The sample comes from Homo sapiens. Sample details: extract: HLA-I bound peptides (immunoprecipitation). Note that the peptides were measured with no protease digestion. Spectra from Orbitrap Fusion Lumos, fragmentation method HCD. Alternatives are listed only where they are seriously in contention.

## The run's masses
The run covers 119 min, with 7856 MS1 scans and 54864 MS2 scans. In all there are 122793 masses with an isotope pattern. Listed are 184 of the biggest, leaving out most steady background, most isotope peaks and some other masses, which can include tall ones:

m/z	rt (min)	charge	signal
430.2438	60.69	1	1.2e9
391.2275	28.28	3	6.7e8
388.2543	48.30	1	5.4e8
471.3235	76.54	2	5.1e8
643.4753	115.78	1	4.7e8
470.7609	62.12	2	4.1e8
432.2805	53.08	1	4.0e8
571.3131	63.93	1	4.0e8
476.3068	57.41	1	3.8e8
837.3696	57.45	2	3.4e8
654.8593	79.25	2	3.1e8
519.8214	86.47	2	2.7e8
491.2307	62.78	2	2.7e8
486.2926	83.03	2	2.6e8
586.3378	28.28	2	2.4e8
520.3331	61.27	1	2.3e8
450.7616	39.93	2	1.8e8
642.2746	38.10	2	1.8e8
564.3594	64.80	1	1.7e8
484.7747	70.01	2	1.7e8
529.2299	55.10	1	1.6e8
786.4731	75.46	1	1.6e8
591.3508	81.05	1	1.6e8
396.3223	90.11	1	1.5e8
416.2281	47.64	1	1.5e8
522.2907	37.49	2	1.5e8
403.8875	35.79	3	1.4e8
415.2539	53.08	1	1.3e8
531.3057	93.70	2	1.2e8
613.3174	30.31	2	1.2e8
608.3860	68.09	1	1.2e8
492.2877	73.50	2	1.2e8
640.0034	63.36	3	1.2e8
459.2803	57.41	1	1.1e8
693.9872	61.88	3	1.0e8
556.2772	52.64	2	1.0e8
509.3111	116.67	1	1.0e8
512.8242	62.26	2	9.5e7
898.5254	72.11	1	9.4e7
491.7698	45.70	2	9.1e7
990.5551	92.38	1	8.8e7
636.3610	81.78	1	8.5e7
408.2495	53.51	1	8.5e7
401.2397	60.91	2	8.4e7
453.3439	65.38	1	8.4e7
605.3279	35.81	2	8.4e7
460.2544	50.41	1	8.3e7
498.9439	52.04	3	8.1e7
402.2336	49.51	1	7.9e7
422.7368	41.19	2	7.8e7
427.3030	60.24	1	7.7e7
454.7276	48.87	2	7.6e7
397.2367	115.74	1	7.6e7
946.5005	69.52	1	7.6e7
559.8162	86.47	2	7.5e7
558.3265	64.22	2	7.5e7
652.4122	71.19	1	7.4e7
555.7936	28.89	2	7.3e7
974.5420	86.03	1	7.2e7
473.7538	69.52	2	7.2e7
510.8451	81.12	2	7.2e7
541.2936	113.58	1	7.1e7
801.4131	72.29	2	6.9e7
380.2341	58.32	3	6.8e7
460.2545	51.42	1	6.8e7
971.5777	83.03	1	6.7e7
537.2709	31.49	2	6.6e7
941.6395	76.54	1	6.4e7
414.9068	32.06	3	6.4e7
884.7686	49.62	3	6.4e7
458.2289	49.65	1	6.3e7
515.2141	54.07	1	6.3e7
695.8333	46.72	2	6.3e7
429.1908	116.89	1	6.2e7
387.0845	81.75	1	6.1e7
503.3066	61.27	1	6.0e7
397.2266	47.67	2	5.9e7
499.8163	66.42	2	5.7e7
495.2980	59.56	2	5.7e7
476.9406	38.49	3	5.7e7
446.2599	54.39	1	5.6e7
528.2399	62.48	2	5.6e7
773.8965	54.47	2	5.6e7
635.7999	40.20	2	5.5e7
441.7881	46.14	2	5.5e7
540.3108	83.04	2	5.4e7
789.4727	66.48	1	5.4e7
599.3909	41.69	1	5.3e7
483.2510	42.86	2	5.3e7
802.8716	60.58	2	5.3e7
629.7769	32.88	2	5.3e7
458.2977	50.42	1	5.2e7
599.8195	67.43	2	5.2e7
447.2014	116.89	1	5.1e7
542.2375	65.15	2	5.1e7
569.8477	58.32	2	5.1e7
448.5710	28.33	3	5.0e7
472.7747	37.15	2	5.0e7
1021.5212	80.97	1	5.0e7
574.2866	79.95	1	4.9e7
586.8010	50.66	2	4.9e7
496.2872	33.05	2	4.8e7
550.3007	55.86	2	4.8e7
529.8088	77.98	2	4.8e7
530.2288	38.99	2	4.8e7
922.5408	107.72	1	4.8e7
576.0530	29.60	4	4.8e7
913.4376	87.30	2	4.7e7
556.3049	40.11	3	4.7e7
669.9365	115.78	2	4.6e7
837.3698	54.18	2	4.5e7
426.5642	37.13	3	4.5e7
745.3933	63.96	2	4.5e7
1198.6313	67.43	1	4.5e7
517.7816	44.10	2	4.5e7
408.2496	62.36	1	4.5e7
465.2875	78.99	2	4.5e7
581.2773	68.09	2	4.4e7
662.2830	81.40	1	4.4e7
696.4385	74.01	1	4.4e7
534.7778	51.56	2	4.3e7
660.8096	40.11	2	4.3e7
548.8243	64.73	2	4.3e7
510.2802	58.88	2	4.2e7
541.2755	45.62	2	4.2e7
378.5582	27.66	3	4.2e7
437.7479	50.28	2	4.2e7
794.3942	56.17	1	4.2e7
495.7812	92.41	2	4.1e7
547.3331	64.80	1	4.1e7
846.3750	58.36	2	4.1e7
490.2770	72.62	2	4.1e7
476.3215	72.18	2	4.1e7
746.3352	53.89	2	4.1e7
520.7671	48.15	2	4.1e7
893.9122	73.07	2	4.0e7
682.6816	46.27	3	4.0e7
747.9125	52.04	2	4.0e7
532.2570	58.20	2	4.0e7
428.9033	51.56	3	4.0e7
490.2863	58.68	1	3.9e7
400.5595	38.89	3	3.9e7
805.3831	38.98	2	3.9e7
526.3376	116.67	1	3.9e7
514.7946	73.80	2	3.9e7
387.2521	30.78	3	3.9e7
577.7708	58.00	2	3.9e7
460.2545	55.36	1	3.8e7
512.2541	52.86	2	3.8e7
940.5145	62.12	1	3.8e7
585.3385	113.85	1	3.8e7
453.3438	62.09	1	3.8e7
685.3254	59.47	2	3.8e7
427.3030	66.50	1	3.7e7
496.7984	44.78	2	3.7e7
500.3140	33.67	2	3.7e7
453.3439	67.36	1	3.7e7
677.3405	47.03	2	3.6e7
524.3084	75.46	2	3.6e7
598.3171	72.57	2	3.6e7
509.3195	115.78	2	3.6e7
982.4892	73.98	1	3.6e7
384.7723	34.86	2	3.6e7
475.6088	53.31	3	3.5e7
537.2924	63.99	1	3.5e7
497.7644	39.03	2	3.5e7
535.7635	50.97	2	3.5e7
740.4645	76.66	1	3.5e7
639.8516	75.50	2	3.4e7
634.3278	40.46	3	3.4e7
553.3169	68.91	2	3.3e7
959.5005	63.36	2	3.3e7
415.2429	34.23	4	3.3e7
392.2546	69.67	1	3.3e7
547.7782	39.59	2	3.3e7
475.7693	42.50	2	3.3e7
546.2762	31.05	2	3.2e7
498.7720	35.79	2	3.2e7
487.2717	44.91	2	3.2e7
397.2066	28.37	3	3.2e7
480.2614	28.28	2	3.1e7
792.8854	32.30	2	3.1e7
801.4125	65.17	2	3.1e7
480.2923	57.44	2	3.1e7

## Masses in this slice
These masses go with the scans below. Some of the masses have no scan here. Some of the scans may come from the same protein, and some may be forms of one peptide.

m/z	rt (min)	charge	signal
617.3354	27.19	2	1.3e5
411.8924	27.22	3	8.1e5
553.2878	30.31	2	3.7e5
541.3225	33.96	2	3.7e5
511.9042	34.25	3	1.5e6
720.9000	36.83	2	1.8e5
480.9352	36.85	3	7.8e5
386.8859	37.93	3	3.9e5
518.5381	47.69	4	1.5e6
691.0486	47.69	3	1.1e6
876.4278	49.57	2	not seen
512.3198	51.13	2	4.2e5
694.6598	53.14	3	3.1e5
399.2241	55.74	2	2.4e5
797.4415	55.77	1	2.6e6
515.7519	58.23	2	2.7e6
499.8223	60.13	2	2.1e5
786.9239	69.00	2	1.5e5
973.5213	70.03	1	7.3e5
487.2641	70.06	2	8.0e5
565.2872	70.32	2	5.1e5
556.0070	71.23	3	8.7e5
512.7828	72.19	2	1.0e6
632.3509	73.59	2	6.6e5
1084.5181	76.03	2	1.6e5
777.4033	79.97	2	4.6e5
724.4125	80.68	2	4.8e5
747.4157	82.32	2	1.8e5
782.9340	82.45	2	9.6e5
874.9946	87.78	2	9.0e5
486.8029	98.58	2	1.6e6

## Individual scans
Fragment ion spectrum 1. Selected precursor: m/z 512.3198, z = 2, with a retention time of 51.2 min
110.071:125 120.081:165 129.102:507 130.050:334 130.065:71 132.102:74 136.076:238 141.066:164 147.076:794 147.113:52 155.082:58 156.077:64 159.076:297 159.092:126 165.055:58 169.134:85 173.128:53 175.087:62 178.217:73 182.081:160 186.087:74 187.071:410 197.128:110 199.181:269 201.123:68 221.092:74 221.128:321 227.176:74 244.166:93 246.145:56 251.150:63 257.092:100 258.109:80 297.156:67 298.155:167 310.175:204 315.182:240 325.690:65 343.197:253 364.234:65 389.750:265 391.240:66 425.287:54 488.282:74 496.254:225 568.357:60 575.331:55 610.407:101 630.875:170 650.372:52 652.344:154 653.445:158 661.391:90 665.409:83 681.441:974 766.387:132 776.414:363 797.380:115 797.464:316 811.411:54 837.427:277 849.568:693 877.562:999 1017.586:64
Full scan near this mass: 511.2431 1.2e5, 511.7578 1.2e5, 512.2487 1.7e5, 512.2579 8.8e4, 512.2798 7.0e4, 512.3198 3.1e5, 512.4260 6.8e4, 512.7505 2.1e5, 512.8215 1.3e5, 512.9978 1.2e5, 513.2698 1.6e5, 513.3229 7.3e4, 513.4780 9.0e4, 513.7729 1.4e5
Explained peaks: y1+ (147.076), y2+ (246.145), y3+ (343.197), y8+ (797.464), b2+ (227.176), b6+ (610.407), b7+ (681.441), b8++ (389.750), b9+ (877.562), y1-NH3+ (130.050), a2+ (199.181), a7+ (653.445), a9+ (849.568)
Ranked matches:
#1 LIGRGLAPVQ (confidence 99%)
Source protein: Pyruvate carboxylase, mitochondrial (PC, P11498)

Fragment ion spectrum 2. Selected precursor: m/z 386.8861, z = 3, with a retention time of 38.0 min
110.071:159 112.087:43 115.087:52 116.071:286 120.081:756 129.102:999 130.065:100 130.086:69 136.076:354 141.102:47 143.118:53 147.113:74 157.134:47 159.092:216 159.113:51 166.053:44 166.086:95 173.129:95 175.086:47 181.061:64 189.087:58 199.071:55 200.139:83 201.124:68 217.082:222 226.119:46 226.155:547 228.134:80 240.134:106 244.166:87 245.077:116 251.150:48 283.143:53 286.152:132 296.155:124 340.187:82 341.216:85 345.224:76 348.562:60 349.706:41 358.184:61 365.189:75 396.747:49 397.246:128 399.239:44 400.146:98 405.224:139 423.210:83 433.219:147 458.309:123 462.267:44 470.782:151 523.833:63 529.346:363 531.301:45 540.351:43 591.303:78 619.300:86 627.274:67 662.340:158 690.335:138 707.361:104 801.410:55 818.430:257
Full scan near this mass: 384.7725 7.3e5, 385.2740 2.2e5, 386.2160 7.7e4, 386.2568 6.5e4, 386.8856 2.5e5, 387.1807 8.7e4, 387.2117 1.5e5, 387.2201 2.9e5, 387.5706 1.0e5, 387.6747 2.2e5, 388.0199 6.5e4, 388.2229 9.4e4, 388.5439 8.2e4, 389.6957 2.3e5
Explained peaks: y1+ (116.071), y2+ (244.166), y3+ (341.216), y5+ (540.351), b2+ (286.152), b3+ (433.219), b4+ (619.300), b5+ (690.335), b6+ (818.430), y2-H2O+ (226.155), b6-NH3+ (801.410), a3+ (405.224), a4+ (591.303), a5+ (662.340), imm(R-NH3) (112.087), imm(F) (120.081), imm(W) (159.092)
Ranked matches:
#1 REFWAKPKP (confidence 99%)
Source protein: HIG1 domain family member 1A, mitochondrial (HIGD1A, Q9Y241)

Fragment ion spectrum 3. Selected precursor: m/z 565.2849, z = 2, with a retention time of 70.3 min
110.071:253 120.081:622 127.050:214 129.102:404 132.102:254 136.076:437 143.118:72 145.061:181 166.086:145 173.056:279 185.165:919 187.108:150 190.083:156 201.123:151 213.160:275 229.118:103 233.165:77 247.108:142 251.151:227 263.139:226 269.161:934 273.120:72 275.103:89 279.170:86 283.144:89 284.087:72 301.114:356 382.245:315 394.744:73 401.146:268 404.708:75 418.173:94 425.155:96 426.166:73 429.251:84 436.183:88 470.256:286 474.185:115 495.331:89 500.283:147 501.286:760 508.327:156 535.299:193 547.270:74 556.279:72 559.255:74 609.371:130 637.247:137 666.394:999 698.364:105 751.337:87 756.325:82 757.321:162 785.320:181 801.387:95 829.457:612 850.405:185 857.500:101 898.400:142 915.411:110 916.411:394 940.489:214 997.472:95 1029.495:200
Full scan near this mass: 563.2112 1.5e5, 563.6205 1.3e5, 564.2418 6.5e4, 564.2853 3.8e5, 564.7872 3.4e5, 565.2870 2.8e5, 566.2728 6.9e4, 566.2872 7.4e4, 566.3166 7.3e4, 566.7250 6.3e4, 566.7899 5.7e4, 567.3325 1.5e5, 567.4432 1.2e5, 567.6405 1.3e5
Explained peaks: y1+ (132.102), y2+ (269.161), y3+ (382.245), y4+ (495.331), y5+ (609.371), y6+ (666.394), y7+ (829.457), b2+ (173.056), b3+ (301.114), y2-H2O+ (251.151), y8-NH3+ (940.489), b3-NH3+ (284.087), a2+ (145.061), a3+ (273.120), parent-H2O++ (556.279), imm(H) (110.071), imm(Y) (136.076)
Ranked matches:
#1 GDQYGNILHL (confidence 99%)
Source protein: Pyruvate carboxylase, mitochondrial (PC, P11498)

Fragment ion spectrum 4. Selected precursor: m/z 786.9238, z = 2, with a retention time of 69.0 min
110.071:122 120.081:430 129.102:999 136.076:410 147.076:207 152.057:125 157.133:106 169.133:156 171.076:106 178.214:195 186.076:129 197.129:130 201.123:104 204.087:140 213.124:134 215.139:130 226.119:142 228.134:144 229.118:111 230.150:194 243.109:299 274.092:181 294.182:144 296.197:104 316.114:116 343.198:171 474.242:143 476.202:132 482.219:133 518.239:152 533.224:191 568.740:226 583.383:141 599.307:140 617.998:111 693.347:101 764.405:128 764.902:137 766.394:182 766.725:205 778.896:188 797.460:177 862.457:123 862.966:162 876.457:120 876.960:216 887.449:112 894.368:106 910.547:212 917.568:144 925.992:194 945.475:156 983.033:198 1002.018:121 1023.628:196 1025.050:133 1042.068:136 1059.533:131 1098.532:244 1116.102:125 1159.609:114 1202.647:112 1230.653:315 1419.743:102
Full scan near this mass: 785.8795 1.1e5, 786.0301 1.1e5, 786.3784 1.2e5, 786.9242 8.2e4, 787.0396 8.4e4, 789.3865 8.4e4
Relative to scan 1, the neutral mass is about 549.21 Da heavier. Recurring here: that scan's y1+, y3+ and y8+. Shifted by that mass: scan 1's b6+ to 1159.609 (b11+ here), b7+ to 1230.653 (b12+ here).
Explained peaks: y1+ (147.076), y3+ (343.198), y8+ (797.460), y9+ (910.547), y10+ (1023.628), b3+ (316.114), b11+ (1159.609), b12+ (1230.653), y2-H2O+ (228.134), y2-NH3+ (229.118), a12+ (1202.647), imm(Y) (136.076)
Ranked matches:
#1 ADEAYLIGRGLAPVQ (confidence 99%)
Source protein: Pyruvate carboxylase, mitochondrial (PC, P11498)

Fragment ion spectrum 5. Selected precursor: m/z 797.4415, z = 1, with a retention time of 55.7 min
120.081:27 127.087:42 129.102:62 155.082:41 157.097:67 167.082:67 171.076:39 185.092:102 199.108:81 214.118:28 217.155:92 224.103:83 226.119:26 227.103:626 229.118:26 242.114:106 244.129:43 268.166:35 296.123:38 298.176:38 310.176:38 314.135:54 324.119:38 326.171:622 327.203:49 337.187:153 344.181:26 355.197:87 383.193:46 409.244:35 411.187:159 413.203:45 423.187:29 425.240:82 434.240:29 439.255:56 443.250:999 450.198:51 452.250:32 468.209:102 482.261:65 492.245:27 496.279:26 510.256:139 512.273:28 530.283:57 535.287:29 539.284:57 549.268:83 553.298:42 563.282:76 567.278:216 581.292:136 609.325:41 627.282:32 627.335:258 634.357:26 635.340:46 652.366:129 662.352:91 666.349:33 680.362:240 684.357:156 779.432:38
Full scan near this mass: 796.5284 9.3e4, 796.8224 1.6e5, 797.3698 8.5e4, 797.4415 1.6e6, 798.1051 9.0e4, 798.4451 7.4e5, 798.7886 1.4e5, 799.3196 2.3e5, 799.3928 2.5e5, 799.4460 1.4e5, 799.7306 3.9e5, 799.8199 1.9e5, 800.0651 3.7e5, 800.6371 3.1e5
Explained peaks: y2+ (217.155), y4+ (443.250), y5+ (530.283), y6+ (627.335), y7+ (684.357), b3+ (268.166), b4+ (355.197), b5+ (452.250), b6+ (581.292), b7+ (680.362), y4-H2O+ (425.240), y5-H2O+ (512.273), y6-H2O+ (609.325), y7-H2O+ (666.349), b4-H2O+ (337.187), b5-H2O+ (434.240), b6-H2O+ (563.282), b7-H2O+ (662.352), a4+ (327.203), a6+ (553.298), a7+ (652.366), parent-H2O+ (779.432), GP-CO internal (127.087), GP internal (155.082), PS-CO internal (157.097), PS-H2O internal (167.082), PS internal (185.092), PE-CO internal (199.108), GPS-H2O internal (224.103), PE internal (227.103), EV internal (229.118), GPS internal (242.114), SPE-H2O internal (296.123), SPE internal (314.135), PEV internal (326.171), PSPE internal (411.187), SPEV internal (413.203), PSPEV internal (510.256)
Ranked matches:
#1 IGPSPEVV (confidence 99%)
Source protein: Pyruvate carboxylase, mitochondrial (PC, P11498)

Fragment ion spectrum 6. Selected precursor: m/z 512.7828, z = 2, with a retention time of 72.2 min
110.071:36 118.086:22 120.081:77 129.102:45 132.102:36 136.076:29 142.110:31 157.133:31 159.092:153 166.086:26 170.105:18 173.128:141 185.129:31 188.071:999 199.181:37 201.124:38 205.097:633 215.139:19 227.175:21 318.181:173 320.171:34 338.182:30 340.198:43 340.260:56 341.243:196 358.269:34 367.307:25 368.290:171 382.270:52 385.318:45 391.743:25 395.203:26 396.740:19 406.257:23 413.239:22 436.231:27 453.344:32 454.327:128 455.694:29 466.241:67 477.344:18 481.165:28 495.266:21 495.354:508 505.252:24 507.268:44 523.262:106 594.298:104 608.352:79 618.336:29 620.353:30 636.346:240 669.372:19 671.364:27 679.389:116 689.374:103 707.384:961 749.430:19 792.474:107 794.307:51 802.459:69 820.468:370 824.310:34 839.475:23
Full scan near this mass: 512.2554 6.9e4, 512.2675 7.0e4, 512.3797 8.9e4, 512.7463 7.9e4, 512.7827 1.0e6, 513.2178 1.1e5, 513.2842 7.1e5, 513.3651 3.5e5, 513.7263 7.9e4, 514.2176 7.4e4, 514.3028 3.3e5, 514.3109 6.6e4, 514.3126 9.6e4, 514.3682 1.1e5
Explained peaks: y1+ (205.097), y2+ (318.181), b2+ (201.124), b3+ (338.182), b4+ (395.203), b5+ (466.241), b6+ (523.262), b7+ (636.346), b8+ (707.384), b9+ (820.468), b3-H2O+ (320.171), b6-H2O+ (505.252), b7-H2O+ (618.336), b8-H2O+ (689.374), b9-H2O+ (802.459), a2+ (173.128), a6+ (495.266), a7+ (608.352), a8+ (679.389), a9+ (792.474), LA-CO internal (157.133), LA internal (185.129), imm(H) (110.071), imm(W) (159.092)
Ranked matches:
#1 LSHGAGLALW (confidence 99%)
Source protein: Receptor-type tyrosine-protein phosphatase beta (PTPRB, P23467)

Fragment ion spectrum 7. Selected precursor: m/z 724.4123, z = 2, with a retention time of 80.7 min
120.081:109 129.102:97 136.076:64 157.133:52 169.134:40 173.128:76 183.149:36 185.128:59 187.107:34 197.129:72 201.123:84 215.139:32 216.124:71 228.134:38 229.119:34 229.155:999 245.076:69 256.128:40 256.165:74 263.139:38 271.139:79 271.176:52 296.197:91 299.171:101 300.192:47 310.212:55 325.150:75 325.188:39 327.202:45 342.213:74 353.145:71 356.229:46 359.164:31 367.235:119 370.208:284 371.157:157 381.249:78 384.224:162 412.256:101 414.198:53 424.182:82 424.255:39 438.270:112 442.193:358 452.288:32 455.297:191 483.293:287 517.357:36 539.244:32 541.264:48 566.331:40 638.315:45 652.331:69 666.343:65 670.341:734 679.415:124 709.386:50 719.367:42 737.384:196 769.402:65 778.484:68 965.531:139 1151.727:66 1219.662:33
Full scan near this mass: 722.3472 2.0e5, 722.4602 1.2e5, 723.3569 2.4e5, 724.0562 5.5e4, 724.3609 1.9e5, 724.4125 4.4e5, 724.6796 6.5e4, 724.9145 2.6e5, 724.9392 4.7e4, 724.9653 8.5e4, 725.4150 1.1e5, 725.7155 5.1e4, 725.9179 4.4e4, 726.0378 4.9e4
Explained peaks: y2+ (229.155), y3+ (300.192), y7+ (670.341), y8+ (769.402), y10+ (965.531), b2+ (185.128), b3+ (256.165), b4+ (327.202), b5+ (384.224), b6+ (483.293), b8+ (679.415), b9+ (778.484), b14+ (1219.662), y7-H2O+ (652.331), a2+ (157.133), a5+ (356.229), a6+ (455.297), VP-CO internal (169.134), VP internal (197.129), AGV internal (228.134), PGT internal (256.128), VPV internal (296.197), AAGV internal (299.171), AGVP internal (325.188), PGTD internal (371.157), PGTDA internal (442.193), PGTDAP internal (539.244)
Ranked matches:
#1 AIAAGVPVVPGTDAPI (confidence 99%)
Source protein: Pyruvate carboxylase, mitochondrial (PC, P11498)

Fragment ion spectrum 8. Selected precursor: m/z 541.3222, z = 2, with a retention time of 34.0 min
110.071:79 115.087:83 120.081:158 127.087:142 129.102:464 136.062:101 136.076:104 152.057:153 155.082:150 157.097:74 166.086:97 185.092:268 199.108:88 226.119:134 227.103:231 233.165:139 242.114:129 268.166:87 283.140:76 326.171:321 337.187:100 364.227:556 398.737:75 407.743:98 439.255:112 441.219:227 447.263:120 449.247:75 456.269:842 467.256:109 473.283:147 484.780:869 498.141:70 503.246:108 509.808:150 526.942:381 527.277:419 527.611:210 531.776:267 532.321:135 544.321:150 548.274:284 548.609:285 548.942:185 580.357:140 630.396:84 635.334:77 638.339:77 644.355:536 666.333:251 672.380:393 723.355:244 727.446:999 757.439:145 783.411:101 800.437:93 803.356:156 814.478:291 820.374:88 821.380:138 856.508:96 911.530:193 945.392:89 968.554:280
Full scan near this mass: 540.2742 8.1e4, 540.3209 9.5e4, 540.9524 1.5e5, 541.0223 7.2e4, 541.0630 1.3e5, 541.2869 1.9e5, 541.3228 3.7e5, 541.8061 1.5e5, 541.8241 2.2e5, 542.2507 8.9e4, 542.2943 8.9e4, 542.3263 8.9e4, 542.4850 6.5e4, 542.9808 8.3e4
Against scan 5, this peptide measures about 284.20 Da heavier. The peaks in common include scan 5's b3+. Shifted by that mass: that scan's y4+ to 727.446 (y6+ here), y5+ to 814.478 (y7+ here), y6+ to 911.530 (y8+ here), y7+ to 968.554 (y9+ here).
Explained peaks: y5+ (630.396), y6+ (727.446), y6++ (364.227), y7+ (814.478), y7++ (407.743), y8+ (911.530), y8++ (456.269), y9+ (968.554), y9++ (484.780), b3+ (268.166), y1-H2O+ (129.102), y7-H2O++ (398.737), y8-H2O++ (447.263), b4-H2O+ (337.187), parent-H2O++ (532.321), GPS internal (242.114), PEV internal (326.171)
Ranked matches:
#1 IGPSPEVVRK (confidence 99%)
Source protein: Pyruvate carboxylase, mitochondrial (PC, P11498)

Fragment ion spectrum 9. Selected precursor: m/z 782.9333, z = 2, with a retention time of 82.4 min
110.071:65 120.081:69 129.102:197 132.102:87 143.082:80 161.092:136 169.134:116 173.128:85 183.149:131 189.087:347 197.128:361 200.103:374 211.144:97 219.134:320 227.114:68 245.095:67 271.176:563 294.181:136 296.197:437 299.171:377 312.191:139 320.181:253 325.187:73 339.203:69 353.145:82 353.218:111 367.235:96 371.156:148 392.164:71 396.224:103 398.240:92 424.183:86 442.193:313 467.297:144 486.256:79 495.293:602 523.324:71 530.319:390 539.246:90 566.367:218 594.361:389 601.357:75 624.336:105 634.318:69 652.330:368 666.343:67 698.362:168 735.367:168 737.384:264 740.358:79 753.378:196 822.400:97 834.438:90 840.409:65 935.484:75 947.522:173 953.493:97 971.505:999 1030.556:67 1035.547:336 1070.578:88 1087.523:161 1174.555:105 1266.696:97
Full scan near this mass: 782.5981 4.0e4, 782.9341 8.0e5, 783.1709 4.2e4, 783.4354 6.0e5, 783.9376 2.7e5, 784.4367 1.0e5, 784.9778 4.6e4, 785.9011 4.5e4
Explained peaks: y1+ (132.102), y2+ (219.134), y3+ (320.181), y5+ (530.319), y6+ (601.357), y10+ (971.505), y11+ (1070.578), y13+ (1266.696), b2+ (143.082), b3+ (200.103), b4+ (299.171), b5+ (396.224), b6+ (495.293), b7+ (594.361), b12+ (1035.547), y10-H2O+ (953.493), a4+ (271.176), a6+ (467.297), a7+ (566.367), TS-CO internal (161.092), VP-CO internal (169.134), PI-CO internal (183.149), TS internal (189.087), VP internal (197.128), PI internal (211.144), PIT-H2O internal (294.181), VPV internal (296.197), PIT internal (312.191), AGVP internal (325.187), GVPV internal (353.218), PGTD internal (371.156), PGTDA internal (442.193), PGTDAP internal (539.246)
Ranked matches:
#1 AAGVPVVPGTDAPITSL (confidence 99%)
Source protein: Pyruvate carboxylase, mitochondrial (PC, P11498)

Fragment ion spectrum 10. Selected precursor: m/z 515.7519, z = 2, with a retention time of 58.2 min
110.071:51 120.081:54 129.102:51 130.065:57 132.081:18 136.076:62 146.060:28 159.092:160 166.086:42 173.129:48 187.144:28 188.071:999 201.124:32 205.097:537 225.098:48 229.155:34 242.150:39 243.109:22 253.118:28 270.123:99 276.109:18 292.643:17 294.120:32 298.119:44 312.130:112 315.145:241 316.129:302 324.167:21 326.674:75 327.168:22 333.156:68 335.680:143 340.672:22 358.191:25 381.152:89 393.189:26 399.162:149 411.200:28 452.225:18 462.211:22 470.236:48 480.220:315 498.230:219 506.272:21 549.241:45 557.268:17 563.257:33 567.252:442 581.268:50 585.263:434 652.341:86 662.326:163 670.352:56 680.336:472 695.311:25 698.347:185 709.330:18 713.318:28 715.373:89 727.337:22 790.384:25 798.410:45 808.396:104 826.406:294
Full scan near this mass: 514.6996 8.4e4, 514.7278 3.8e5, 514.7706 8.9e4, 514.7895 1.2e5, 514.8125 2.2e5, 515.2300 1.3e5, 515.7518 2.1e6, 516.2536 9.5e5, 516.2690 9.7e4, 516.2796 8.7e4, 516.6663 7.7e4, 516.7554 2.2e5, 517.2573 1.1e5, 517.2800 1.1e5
Explained peaks: y1+ (205.097), y2+ (333.156), b3+ (312.130), b4+ (399.162), b5+ (498.230), b6+ (585.263), b7+ (698.347), b8+ (826.406), y2-H2O+ (315.145), y2-NH3+ (316.129), b3-H2O+ (294.120), b4-H2O+ (381.152), b5-H2O+ (480.220), b6-H2O+ (567.252), b7-H2O+ (680.336), b7-H2O++ (340.672), b8-H2O+ (808.396), a5+ (470.236), a6+ (557.268), a7+ (670.352), a8+ (798.410), SI-CO internal (173.129), SI internal (201.124), SH internal (225.098), IQ internal (242.150), HSV internal (324.167), SHSV internal (411.200), imm(H) (110.071), imm(W) (159.092)
Ranked matches:
#1 SSHSVSIQW (confidence 99%)
Source protein: Receptor-type tyrosine-protein phosphatase beta (PTPRB, P23467)

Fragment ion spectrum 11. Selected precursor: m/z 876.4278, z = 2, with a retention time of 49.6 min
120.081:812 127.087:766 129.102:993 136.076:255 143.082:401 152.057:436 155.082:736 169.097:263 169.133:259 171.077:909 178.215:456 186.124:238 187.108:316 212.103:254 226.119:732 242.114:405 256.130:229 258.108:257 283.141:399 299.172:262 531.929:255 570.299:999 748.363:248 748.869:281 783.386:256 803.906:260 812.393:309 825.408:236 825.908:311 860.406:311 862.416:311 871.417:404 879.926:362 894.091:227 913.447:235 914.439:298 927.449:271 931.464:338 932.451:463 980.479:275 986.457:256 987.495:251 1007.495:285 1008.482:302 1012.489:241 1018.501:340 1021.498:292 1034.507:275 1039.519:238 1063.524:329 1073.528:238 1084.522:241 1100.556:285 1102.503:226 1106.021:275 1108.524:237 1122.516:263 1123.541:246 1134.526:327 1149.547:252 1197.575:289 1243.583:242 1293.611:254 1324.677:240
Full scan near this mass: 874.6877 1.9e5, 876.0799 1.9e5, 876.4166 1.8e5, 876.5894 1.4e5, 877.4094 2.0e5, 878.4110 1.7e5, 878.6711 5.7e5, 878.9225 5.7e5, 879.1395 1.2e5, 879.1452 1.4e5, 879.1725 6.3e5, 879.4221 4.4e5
Explained peaks: no ion series assigned
Ranked matches: unidentified

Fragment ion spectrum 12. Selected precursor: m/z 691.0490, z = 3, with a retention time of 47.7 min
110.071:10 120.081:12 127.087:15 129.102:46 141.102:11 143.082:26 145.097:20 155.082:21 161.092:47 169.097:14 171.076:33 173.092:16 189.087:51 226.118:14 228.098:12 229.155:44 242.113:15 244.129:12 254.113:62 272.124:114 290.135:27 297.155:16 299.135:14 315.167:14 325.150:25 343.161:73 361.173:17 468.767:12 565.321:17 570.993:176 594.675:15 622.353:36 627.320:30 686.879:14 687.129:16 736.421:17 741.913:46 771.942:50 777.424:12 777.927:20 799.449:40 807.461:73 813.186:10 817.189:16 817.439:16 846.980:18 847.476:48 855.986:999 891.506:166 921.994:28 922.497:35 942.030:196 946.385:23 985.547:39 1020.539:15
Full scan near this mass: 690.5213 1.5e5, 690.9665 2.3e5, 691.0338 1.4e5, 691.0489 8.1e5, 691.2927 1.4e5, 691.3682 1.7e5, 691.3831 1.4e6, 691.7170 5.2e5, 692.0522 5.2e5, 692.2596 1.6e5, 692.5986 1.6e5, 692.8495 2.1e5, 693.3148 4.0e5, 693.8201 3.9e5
Explained peaks: y2+ (229.155), y12++ (736.421), y13++ (771.942), y14++ (807.461), y15++ (855.986), y16++ (891.506), y16+++ (594.675), y17++ (942.030), y18++ (985.547), b2+ (189.087), b3+ (290.135), b4+ (361.173), b17++ (921.994), y15-H2O++ (846.980), y15-NH3++ (847.476), b2-H2O+ (171.076), b3-H2O+ (272.124), b4-H2O+ (343.161), a2+ (161.092), AP-CO internal (141.102), AA internal (143.082), TA-CO internal (145.097), TA-H2O internal (155.082), AP internal (169.097), TA internal (173.092), SPN internal (299.135), b17++ M+1 (922.497)
Ranked matches:
#1 TSTAPAASPNVRRLEYKPI (confidence 90%)
Source protein: Pyruvate carboxylase, mitochondrial (PC, P11498)

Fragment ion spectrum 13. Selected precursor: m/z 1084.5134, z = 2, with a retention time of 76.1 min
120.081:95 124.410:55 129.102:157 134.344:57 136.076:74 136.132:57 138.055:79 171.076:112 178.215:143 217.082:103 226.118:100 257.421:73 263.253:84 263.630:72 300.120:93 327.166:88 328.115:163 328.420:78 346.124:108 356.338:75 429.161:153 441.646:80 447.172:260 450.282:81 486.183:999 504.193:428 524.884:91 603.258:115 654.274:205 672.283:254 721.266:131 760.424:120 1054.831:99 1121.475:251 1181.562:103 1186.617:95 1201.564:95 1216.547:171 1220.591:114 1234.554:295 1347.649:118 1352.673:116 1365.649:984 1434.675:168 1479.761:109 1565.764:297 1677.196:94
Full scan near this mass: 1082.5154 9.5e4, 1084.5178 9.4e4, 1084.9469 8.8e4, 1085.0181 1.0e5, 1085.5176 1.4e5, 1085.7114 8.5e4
Explained peaks: y7+ (760.424), y10+ (1181.562), y12+ (1365.649), y14+ (1565.764), b3+ (346.124), b4+ (447.172), b5+ (504.193), b6+ (603.258), y12-H2O+ (1347.649), b3-H2O+ (328.115), b4-H2O+ (429.161), b5-H2O+ (486.183), b7-H2O+ (672.283), TD internal (217.082), PSYEED internal (721.266), imm(Y) (136.076)
Ranked matches:
#1 (ac)-STDTGVSLPSYEEDQGSKLI (confidence 90%)
Source protein: HIG1 domain family member 1A, mitochondrial (HIGD1A, Q9Y241)

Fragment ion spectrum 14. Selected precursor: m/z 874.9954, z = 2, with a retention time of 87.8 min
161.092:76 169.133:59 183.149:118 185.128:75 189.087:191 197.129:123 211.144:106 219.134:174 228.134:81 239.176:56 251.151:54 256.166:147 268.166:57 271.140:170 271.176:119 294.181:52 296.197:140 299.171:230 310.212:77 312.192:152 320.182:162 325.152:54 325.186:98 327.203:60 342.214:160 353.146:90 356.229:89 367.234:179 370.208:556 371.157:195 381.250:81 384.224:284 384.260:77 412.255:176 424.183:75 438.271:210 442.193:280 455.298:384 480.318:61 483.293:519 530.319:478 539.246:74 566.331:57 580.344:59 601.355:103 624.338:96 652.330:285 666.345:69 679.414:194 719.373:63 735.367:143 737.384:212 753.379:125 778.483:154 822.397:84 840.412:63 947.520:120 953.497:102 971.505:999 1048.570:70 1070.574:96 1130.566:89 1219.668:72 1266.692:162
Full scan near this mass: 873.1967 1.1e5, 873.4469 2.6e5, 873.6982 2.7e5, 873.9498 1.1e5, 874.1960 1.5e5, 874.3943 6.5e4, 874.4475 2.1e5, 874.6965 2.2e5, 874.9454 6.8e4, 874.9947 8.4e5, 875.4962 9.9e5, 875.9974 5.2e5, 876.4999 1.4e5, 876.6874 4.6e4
Relative to scan 9, this peptide measures about 184.12 Da heavier. Shared peaks include scan 9's y2+, y3+, y5+, y6+, y10+, y11+ and y13+. Moved by the same mass: scan 9's b2+ to 327.203 (b4+ here), b3+ to 384.224 (b5+ here), b4+ to 483.293 (b6+ here), b5+ to 580.344 (b7+ here), b6+ to 679.414 (b8+ here).
Explained peaks: y2+ (219.134), y3+ (320.182), y5+ (530.319), y6+ (601.355), y10+ (971.505), y11+ (1070.574), y13+ (1266.692), b2+ (185.128), b3+ (256.166), b4+ (327.203), b5+ (384.224), b6+ (483.293), b7+ (580.344), b8+ (679.414), b9+ (778.483), b14+ (1219.668), y10-H2O+ (953.497), a5+ (356.229), a6+ (455.298), AGV internal (228.134), PIT-H2O internal (294.181), VPV internal (296.197), AAGV internal (299.171), PIT internal (312.192), AGVP internal (325.186), PGTD internal (371.157), PGTDA internal (442.193), PGTDAP internal (539.246)
Ranked matches:
#1 AIAAGVPVVPGTDAPITSL (confidence 99%)
Source protein: Pyruvate carboxylase, mitochondrial (PC, P11498)

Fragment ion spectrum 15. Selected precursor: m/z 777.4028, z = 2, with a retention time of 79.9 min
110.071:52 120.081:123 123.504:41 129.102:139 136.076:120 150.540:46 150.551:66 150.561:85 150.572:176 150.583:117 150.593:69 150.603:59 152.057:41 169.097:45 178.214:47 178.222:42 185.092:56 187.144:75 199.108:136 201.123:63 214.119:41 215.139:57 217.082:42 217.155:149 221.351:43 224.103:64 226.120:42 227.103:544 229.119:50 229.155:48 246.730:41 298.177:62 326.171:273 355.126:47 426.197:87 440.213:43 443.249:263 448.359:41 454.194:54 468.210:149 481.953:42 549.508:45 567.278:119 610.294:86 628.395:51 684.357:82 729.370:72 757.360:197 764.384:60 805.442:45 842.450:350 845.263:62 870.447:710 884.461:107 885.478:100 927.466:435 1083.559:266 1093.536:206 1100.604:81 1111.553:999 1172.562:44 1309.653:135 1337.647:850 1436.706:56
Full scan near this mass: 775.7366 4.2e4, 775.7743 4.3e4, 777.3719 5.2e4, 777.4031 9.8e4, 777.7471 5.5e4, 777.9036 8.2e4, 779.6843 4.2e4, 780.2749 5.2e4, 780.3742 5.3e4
Against scan 5, this peptide measures about 756.36 Da heavier. The peaks in common include scan 5's y2+, y4+ and y7+. Moved by the same mass: scan 5's b4+ to 1111.553 (b11+ here), b6+ to 1337.647 (b13+ here), b7+ to 1436.706 (b14+ here).
Explained peaks: y2+ (217.155), y4+ (443.249), y7+ (684.357), y10+ (1100.604), b4+ (355.126), b5+ (454.194), b6+ (610.294), b7+ (757.360), b8+ (870.447), b9+ (927.466), b11+ (1111.553), b13+ (1337.647), b14+ (1436.706), b11-H2O+ (1093.536), a5+ (426.197), a7+ (729.370), a8+ (842.450), a11+ (1083.559), a13+ (1309.653), PS internal (185.092), PE-CO internal (199.108), EV-CO internal (201.123), PE internal (227.103), EV internal (229.119), PEV internal (326.171), imm(F) (120.081)
Ranked matches:
#1 (pyro)-QDAGVRFIGPSPEVV (confidence 99%)
Source protein: Pyruvate carboxylase, mitochondrial (PC, P11498)

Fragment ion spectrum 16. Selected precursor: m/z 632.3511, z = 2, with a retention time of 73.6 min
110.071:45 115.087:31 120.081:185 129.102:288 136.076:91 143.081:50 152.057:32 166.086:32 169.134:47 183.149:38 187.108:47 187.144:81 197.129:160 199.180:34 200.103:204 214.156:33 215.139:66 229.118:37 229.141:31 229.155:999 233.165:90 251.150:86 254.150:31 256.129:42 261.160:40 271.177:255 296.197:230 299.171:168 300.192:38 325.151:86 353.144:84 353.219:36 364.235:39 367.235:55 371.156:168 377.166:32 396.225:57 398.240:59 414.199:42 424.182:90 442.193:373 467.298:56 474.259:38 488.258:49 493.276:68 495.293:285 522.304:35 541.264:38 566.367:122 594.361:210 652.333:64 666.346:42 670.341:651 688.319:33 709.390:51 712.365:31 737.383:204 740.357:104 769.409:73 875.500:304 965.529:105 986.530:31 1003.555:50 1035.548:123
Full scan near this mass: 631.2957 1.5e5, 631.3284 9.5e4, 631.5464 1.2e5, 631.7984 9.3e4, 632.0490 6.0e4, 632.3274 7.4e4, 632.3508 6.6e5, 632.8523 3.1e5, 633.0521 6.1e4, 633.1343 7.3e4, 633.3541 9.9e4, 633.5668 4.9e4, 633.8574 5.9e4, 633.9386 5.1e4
Against scan 7, the neutral mass is about 184.12 Da lighter. The peaks in common include that scan's y2+, y3+, y7+, y8+ and y10+. Moved by the same mass: that scan's b4+ to 143.081 (b2+ here), b5+ to 200.103 (b3+ here), b6+ to 299.171 (b4+ here), b8+ to 495.293 (b6+ here), b9+ to 594.361 (b7+ here).
Explained peaks: y2+ (229.155), y3+ (300.192), y7+ (670.341), y8+ (769.409), y10+ (965.529), b2+ (143.081), b3+ (200.103), b4+ (299.171), b5+ (396.225), b6+ (495.293), b7+ (594.361), b12+ (1035.548), y7-H2O+ (652.333), a2+ (115.087), a4+ (271.177), a6+ (467.298), a7+ (566.367), VP-CO internal (169.134), VP internal (197.129), GVP internal (254.150), PGT internal (256.129), VPV internal (296.197), GVPV internal (353.219), PGTD internal (371.156), PGTDA internal (442.193)
Ranked matches:
#1 AAGVPVVPGTDAPI (confidence 99%)
Source protein: Pyruvate carboxylase, mitochondrial (PC, P11498)

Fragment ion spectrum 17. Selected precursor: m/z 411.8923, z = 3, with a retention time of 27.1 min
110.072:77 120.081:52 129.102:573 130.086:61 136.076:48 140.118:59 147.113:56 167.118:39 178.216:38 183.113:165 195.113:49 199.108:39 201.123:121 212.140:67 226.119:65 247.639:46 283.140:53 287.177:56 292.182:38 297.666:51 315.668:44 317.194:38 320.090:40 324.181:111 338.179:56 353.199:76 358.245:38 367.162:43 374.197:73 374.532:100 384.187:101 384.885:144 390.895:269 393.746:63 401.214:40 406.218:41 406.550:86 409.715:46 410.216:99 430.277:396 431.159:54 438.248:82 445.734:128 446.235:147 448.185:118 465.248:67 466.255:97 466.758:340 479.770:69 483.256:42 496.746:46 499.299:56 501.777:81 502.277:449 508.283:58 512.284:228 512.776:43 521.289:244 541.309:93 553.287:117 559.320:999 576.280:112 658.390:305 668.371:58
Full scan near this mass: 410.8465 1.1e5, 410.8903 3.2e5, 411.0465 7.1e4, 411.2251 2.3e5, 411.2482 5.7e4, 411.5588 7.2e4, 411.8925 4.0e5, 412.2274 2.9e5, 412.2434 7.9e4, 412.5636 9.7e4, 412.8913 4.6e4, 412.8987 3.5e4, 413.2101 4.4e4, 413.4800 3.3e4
Explained peaks: y4+ (430.277), y5+ (559.320), y6+ (658.390), y7++ (393.746), y9++ (479.770), y10++ (553.287), b4+ (448.185), b5+ (576.280), b6++ (338.179), y5-H2O+ (541.309), y10-CH4SO++ (521.289), b2-CH4SO+ (212.140), b4-CH4SO+ (384.187), b4-NH3+ (431.159), b5-CH4SO+ (512.284), parent-NH3+++ (406.218), M(ox)GD internal (320.090)
Ranked matches:
#1 KM(ox)GDKVEARAI (confidence 99%)
Source protein: Pyruvate carboxylase, mitochondrial (PC, P11498)

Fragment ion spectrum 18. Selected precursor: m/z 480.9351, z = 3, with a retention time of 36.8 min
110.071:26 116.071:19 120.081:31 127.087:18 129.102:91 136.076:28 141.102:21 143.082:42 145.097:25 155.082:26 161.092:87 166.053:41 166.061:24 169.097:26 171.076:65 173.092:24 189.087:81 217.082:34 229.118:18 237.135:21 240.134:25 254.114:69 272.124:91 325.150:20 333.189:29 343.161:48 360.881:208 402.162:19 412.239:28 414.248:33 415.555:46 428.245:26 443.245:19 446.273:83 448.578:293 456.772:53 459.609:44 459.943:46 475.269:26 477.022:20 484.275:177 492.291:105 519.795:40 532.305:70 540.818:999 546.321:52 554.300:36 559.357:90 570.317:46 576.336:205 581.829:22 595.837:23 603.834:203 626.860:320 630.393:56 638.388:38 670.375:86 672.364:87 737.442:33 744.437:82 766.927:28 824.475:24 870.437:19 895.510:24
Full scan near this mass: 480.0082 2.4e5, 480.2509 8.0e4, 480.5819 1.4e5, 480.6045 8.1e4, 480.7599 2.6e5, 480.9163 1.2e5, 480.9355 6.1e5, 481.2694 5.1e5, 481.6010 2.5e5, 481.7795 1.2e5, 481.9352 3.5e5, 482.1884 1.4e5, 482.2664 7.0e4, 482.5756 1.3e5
Against scan 12, the neutral mass is about 630.34 Da lighter. The peaks in common include that scan's b2+. Shifted by that mass, divided by the ion's charge: scan 12's y13++ to 456.772 (y8++ here), y14++ to 492.291 (y9++ here), y15++ to 540.818 (y10++ here), y16++ to 576.336 (y11++ here), y17++ to 626.860 (y12++ here).
Explained peaks: y8++ (456.772), y9++ (492.291), y10++ (540.818), y11++ (576.336), y12++ (626.860), y13++ (670.375), b2+ (189.087), y6-NH3+ (737.442), y7-NH3+ (824.475), y8-NH3+ (895.510), y10-NH3++ (532.305), b2-H2O+ (171.076), b3-H2O+ (272.124), b4-H2O+ (343.161), a2+ (161.092), AP-CO internal (141.102), AA internal (143.082), TA-CO internal (145.097), TA-H2O internal (155.082), AP internal (169.097), TA internal (173.092), APA internal (240.134)
Ranked matches:
#1 TSTAPAASPNVRRL (confidence 90%)
Source protein: Pyruvate carboxylase, mitochondrial (PC, P11498)

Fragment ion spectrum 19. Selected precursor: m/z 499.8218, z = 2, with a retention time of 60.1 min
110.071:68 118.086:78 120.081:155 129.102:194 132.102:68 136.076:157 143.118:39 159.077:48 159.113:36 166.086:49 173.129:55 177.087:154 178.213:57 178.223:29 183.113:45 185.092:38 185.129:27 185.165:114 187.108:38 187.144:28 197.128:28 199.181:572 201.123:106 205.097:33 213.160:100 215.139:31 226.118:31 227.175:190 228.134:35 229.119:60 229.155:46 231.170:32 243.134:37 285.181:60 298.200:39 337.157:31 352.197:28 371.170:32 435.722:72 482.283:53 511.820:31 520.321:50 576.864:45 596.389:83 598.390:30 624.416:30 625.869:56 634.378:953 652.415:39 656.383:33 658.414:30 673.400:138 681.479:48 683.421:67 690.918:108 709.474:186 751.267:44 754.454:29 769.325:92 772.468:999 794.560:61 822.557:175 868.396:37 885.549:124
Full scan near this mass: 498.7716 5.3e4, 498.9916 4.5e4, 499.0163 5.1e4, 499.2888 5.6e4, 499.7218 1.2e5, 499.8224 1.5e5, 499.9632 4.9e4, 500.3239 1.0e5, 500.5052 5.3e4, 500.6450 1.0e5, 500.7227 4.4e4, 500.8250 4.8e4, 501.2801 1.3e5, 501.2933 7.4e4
Explained peaks: y2+ (177.087), y7+ (673.400), y8+ (772.468), y9+ (885.549), b2+ (227.175), b6+ (596.389), b7+ (709.474), b8+ (822.557), y2-H2O+ (159.077), y8-H2O+ (754.454), a2+ (199.181), a7+ (681.479), a8+ (794.560), IS-CO internal (173.129), IS-H2O internal (183.113), IV-CO internal (185.165), IS internal (201.123), IV internal (213.160)
Ranked matches:
#1 IIVGRGIISA (confidence 99%)
Source protein: Uridine 5'-monophosphate synthase (UMPS, P11172)

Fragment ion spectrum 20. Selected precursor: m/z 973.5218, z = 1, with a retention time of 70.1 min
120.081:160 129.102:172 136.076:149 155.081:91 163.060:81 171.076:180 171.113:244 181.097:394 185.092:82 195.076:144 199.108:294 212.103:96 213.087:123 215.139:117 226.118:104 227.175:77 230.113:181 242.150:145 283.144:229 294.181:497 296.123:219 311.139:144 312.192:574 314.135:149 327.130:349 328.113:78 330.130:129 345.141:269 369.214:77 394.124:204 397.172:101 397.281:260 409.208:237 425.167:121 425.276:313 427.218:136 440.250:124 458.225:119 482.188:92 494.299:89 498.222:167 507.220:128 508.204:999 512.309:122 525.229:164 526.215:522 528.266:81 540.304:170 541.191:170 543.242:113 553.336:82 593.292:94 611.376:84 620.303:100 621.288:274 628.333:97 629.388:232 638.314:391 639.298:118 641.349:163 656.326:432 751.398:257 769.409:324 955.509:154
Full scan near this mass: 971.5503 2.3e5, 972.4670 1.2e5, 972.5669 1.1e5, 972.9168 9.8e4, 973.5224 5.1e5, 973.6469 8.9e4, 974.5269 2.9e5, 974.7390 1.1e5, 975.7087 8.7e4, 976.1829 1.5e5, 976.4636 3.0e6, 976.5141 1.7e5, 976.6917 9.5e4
Explained peaks: y6+ (629.388), b2+ (230.113), b3+ (345.141), b5+ (543.242), b6+ (656.326), b7+ (769.409), y6-H2O+ (611.376), b4-NH3+ (425.167), b5-H2O+ (525.229), b5-NH3+ (526.215), b6-H2O+ (638.314), b6-NH3+ (639.298), b7-H2O+ (751.398), a6+ (628.333), parent-H2O+ (955.509), PTL-H2O internal (294.181), TDP-H2O internal (296.123), PTL internal (312.192), TDP internal (314.135), PTLL internal (425.276), DPTL internal (427.218), PTLLS internal (512.309)
Ranked matches:
#1 QTDPTLLSV (confidence 99%)
Source protein: Signal recognition particle receptor subunit beta (SRPRB, Q9Y5M8)

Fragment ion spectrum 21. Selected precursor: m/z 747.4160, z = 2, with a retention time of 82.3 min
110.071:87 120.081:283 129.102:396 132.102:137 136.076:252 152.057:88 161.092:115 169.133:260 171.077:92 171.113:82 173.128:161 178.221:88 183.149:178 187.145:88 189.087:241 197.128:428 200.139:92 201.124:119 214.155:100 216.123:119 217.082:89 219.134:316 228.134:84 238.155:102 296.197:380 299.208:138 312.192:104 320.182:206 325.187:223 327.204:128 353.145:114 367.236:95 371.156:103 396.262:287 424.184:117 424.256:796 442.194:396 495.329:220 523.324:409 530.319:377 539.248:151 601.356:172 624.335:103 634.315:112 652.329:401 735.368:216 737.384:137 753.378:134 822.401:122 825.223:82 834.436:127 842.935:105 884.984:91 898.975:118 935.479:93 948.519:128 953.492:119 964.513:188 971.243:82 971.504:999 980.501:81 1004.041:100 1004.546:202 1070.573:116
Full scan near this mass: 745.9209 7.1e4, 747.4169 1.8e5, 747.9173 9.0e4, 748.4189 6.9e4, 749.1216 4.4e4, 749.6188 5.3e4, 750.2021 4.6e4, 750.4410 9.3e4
Relative to scan 9, the neutral mass is about 71.03 Da lighter. Recurring here: scan 9's y1+, y2+, y3+, y5+, y6+, y10+ and y11+. Moved by the same mass: scan 9's b4+ to 228.134 (b3+ here), b5+ to 325.187 (b4+ here), b6+ to 424.256 (b5+ here), b7+ to 523.324 (b6+ here), b12+ to 964.513 (b11+ here).
Explained peaks: y1+ (132.102), y2+ (219.134), y3+ (320.182), y5+ (530.319), y6+ (601.356), y10+ (971.504), y11+ (1070.573), b3+ (228.134), b4+ (325.187), b5+ (424.256), b6+ (523.324), b11+ (964.513), y2-H2O+ (201.124), y10-H2O+ (953.492), a3+ (200.139), a5+ (396.262), a6+ (495.329), VPV internal (296.197), PIT internal (312.192), PGTD internal (371.156), PGTDA internal (442.194), PGTDAP internal (539.248)
Ranked matches:
#1 AGVPVVPGTDAPITSL (confidence 99%)
Source protein: Pyruvate carboxylase, mitochondrial (PC, P11498)

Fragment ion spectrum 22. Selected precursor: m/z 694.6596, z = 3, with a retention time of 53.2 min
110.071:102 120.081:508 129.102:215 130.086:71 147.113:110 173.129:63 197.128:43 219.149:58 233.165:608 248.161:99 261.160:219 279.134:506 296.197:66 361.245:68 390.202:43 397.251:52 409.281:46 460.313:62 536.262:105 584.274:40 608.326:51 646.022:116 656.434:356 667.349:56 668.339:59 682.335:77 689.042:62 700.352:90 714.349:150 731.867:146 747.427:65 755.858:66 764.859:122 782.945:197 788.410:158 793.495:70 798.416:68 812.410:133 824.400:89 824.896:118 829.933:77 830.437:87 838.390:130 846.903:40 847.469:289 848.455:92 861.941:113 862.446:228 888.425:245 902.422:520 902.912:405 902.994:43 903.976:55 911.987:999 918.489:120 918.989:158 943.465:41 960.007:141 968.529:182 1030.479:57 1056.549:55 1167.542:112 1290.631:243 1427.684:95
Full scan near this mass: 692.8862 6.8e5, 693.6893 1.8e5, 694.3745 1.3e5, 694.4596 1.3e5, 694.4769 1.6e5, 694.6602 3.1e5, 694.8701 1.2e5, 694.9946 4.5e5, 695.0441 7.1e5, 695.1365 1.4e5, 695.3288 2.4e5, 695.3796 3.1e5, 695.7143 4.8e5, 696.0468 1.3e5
Explained peaks: y2+ (279.134), b10++ (536.262), b17++ (764.859), b18++ (838.390), b19++ (902.422), b12-H2O+ (1167.542), b12-H2O++ (584.274), b17-H2O++ (755.858), imm(F) (120.081)
Ranked matches:
#1 (ac)-ASADSRRVADGGGAGGTFQPY (confidence 85%)
Source protein: Signal recognition particle receptor subunit beta (SRPRB, Q9Y5M8)
Probably co-isolated: FLEEATRVSQEHPVVLTK, charge 3, m/z 695.05; its peaks: y1+ (147.113), y2+ (248.161), b2+ (261.160), y3+ (361.245), b3+ (390.202), y4+ (460.313), y6+ (656.434), y7+ (793.495), b11+ (1290.631), b12+ (1427.684)

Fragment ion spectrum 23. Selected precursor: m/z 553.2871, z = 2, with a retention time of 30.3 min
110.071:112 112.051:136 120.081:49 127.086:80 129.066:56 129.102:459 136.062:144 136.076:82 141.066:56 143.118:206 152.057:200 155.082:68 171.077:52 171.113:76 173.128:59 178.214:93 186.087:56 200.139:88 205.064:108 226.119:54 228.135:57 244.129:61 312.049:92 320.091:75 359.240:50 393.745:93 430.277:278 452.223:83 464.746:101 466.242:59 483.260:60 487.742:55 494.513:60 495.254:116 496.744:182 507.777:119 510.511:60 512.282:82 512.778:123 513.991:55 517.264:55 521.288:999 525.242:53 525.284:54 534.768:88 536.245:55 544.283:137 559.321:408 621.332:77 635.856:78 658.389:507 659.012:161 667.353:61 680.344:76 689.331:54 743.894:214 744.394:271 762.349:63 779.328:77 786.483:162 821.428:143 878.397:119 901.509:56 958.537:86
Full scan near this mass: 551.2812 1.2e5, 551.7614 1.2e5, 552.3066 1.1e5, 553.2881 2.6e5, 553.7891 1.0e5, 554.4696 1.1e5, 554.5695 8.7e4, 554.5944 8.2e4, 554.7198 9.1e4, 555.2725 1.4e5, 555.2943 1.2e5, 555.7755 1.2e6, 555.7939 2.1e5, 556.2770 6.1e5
Relative to scan 17, the neutral mass is about 128.10 Da lighter. The peaks in common include scan 17's y4+, y5+, y6+ and y7++. Shifted by that mass: that scan's b4+ to 320.091 (b3+ here).
Explained peaks: y3+ (359.240), y4+ (430.277), y5+ (559.321), y6+ (658.389), y7+ (786.483), y7++ (393.745), y8+ (901.509), y9+ (958.537), b2+ (205.064), b3+ (320.091), b8++ (452.223), b9++ (487.742), b2-CH4SO+ (141.066), parent-CH4SO++ (521.288), parent-H2O++ (544.283)
Ranked matches:
#1 M(ox)GDKVEARAI (confidence 99%)
Source protein: Pyruvate carboxylase, mitochondrial (PC, P11498)

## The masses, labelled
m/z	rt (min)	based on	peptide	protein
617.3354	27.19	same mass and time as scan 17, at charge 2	KM(ox)GDKVEARAI	PC
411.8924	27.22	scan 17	KM(ox)GDKVEARAI	PC
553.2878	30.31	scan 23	M(ox)GDKVEARAI	PC
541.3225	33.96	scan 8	IGPSPEVVRK	PC
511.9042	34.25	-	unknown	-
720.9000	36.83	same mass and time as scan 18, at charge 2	TSTAPAASPNVRRL	PC
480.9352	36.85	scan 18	TSTAPAASPNVRRL	PC
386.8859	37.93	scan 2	REFWAKPKP	HIGD1A
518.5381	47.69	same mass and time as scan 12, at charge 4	TSTAPAASPNVRRLEYKPI	PC
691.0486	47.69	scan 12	TSTAPAASPNVRRLEYKPI	PC
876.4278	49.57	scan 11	unknown	-
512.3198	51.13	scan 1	LIGRGLAPVQ	PC
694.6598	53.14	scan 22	(ac)-ASADSRRVADGGGAGGTFQPY	SRPRB
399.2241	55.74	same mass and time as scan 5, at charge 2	IGPSPEVV	PC
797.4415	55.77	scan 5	IGPSPEVV	PC
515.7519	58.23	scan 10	SSHSVSIQW	PTPRB
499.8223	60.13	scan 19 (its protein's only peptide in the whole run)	IIVGRGIISA	UMPS (rests on one peptide)
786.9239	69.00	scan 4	ADEAYLIGRGLAPVQ	PC
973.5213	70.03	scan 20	QTDPTLLSV	SRPRB
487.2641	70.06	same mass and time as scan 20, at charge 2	QTDPTLLSV	SRPRB
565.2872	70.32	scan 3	GDQYGNILHL	PC
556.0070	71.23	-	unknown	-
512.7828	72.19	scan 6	LSHGAGLALW	PTPRB
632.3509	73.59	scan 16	AAGVPVVPGTDAPI	PC
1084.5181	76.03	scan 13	(ac)-STDTGVSLPSYEEDQGSKLI	HIGD1A
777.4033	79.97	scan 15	(pyro)-QDAGVRFIGPSPEVV	PC
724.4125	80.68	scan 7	AIAAGVPVVPGTDAPI	PC
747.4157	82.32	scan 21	AGVPVVPGTDAPITSL	PC
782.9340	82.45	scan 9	AAGVPVVPGTDAPITSL	PC
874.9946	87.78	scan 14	AIAAGVPVVPGTDAPITSL	PC
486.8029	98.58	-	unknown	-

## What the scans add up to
- Scans 1, 3, 4, 5, 7, 8, 9, 12, 14, 15, 16, 17, 18, 21 and 23: 15 peptides of Pyruvate carboxylase, mitochondrial (PC, P11498). These scans cover residues 19-37, 80-94, 132-177 and 251-260 of its 1178 residues.
- Scans 2 and 13: 2 peptides of HIG1 domain family member 1A, mitochondrial (HIGD1A, Q9Y241). These scans cover residues 2-21 and 85-93 of its 93 residues.
- Scans 6 and 10: 2 peptides of Receptor-type tyrosine-protein phosphatase beta (PTPRB, P23467). These scans cover residues 2-11 and 37-45 of its 1997 residues.
- Scans 20 and 22: 2 peptides of Signal recognition particle receptor subunit beta (SRPRB, Q9Y5M8). These scans cover residues 2-22 and 32-40 of its 271 residues.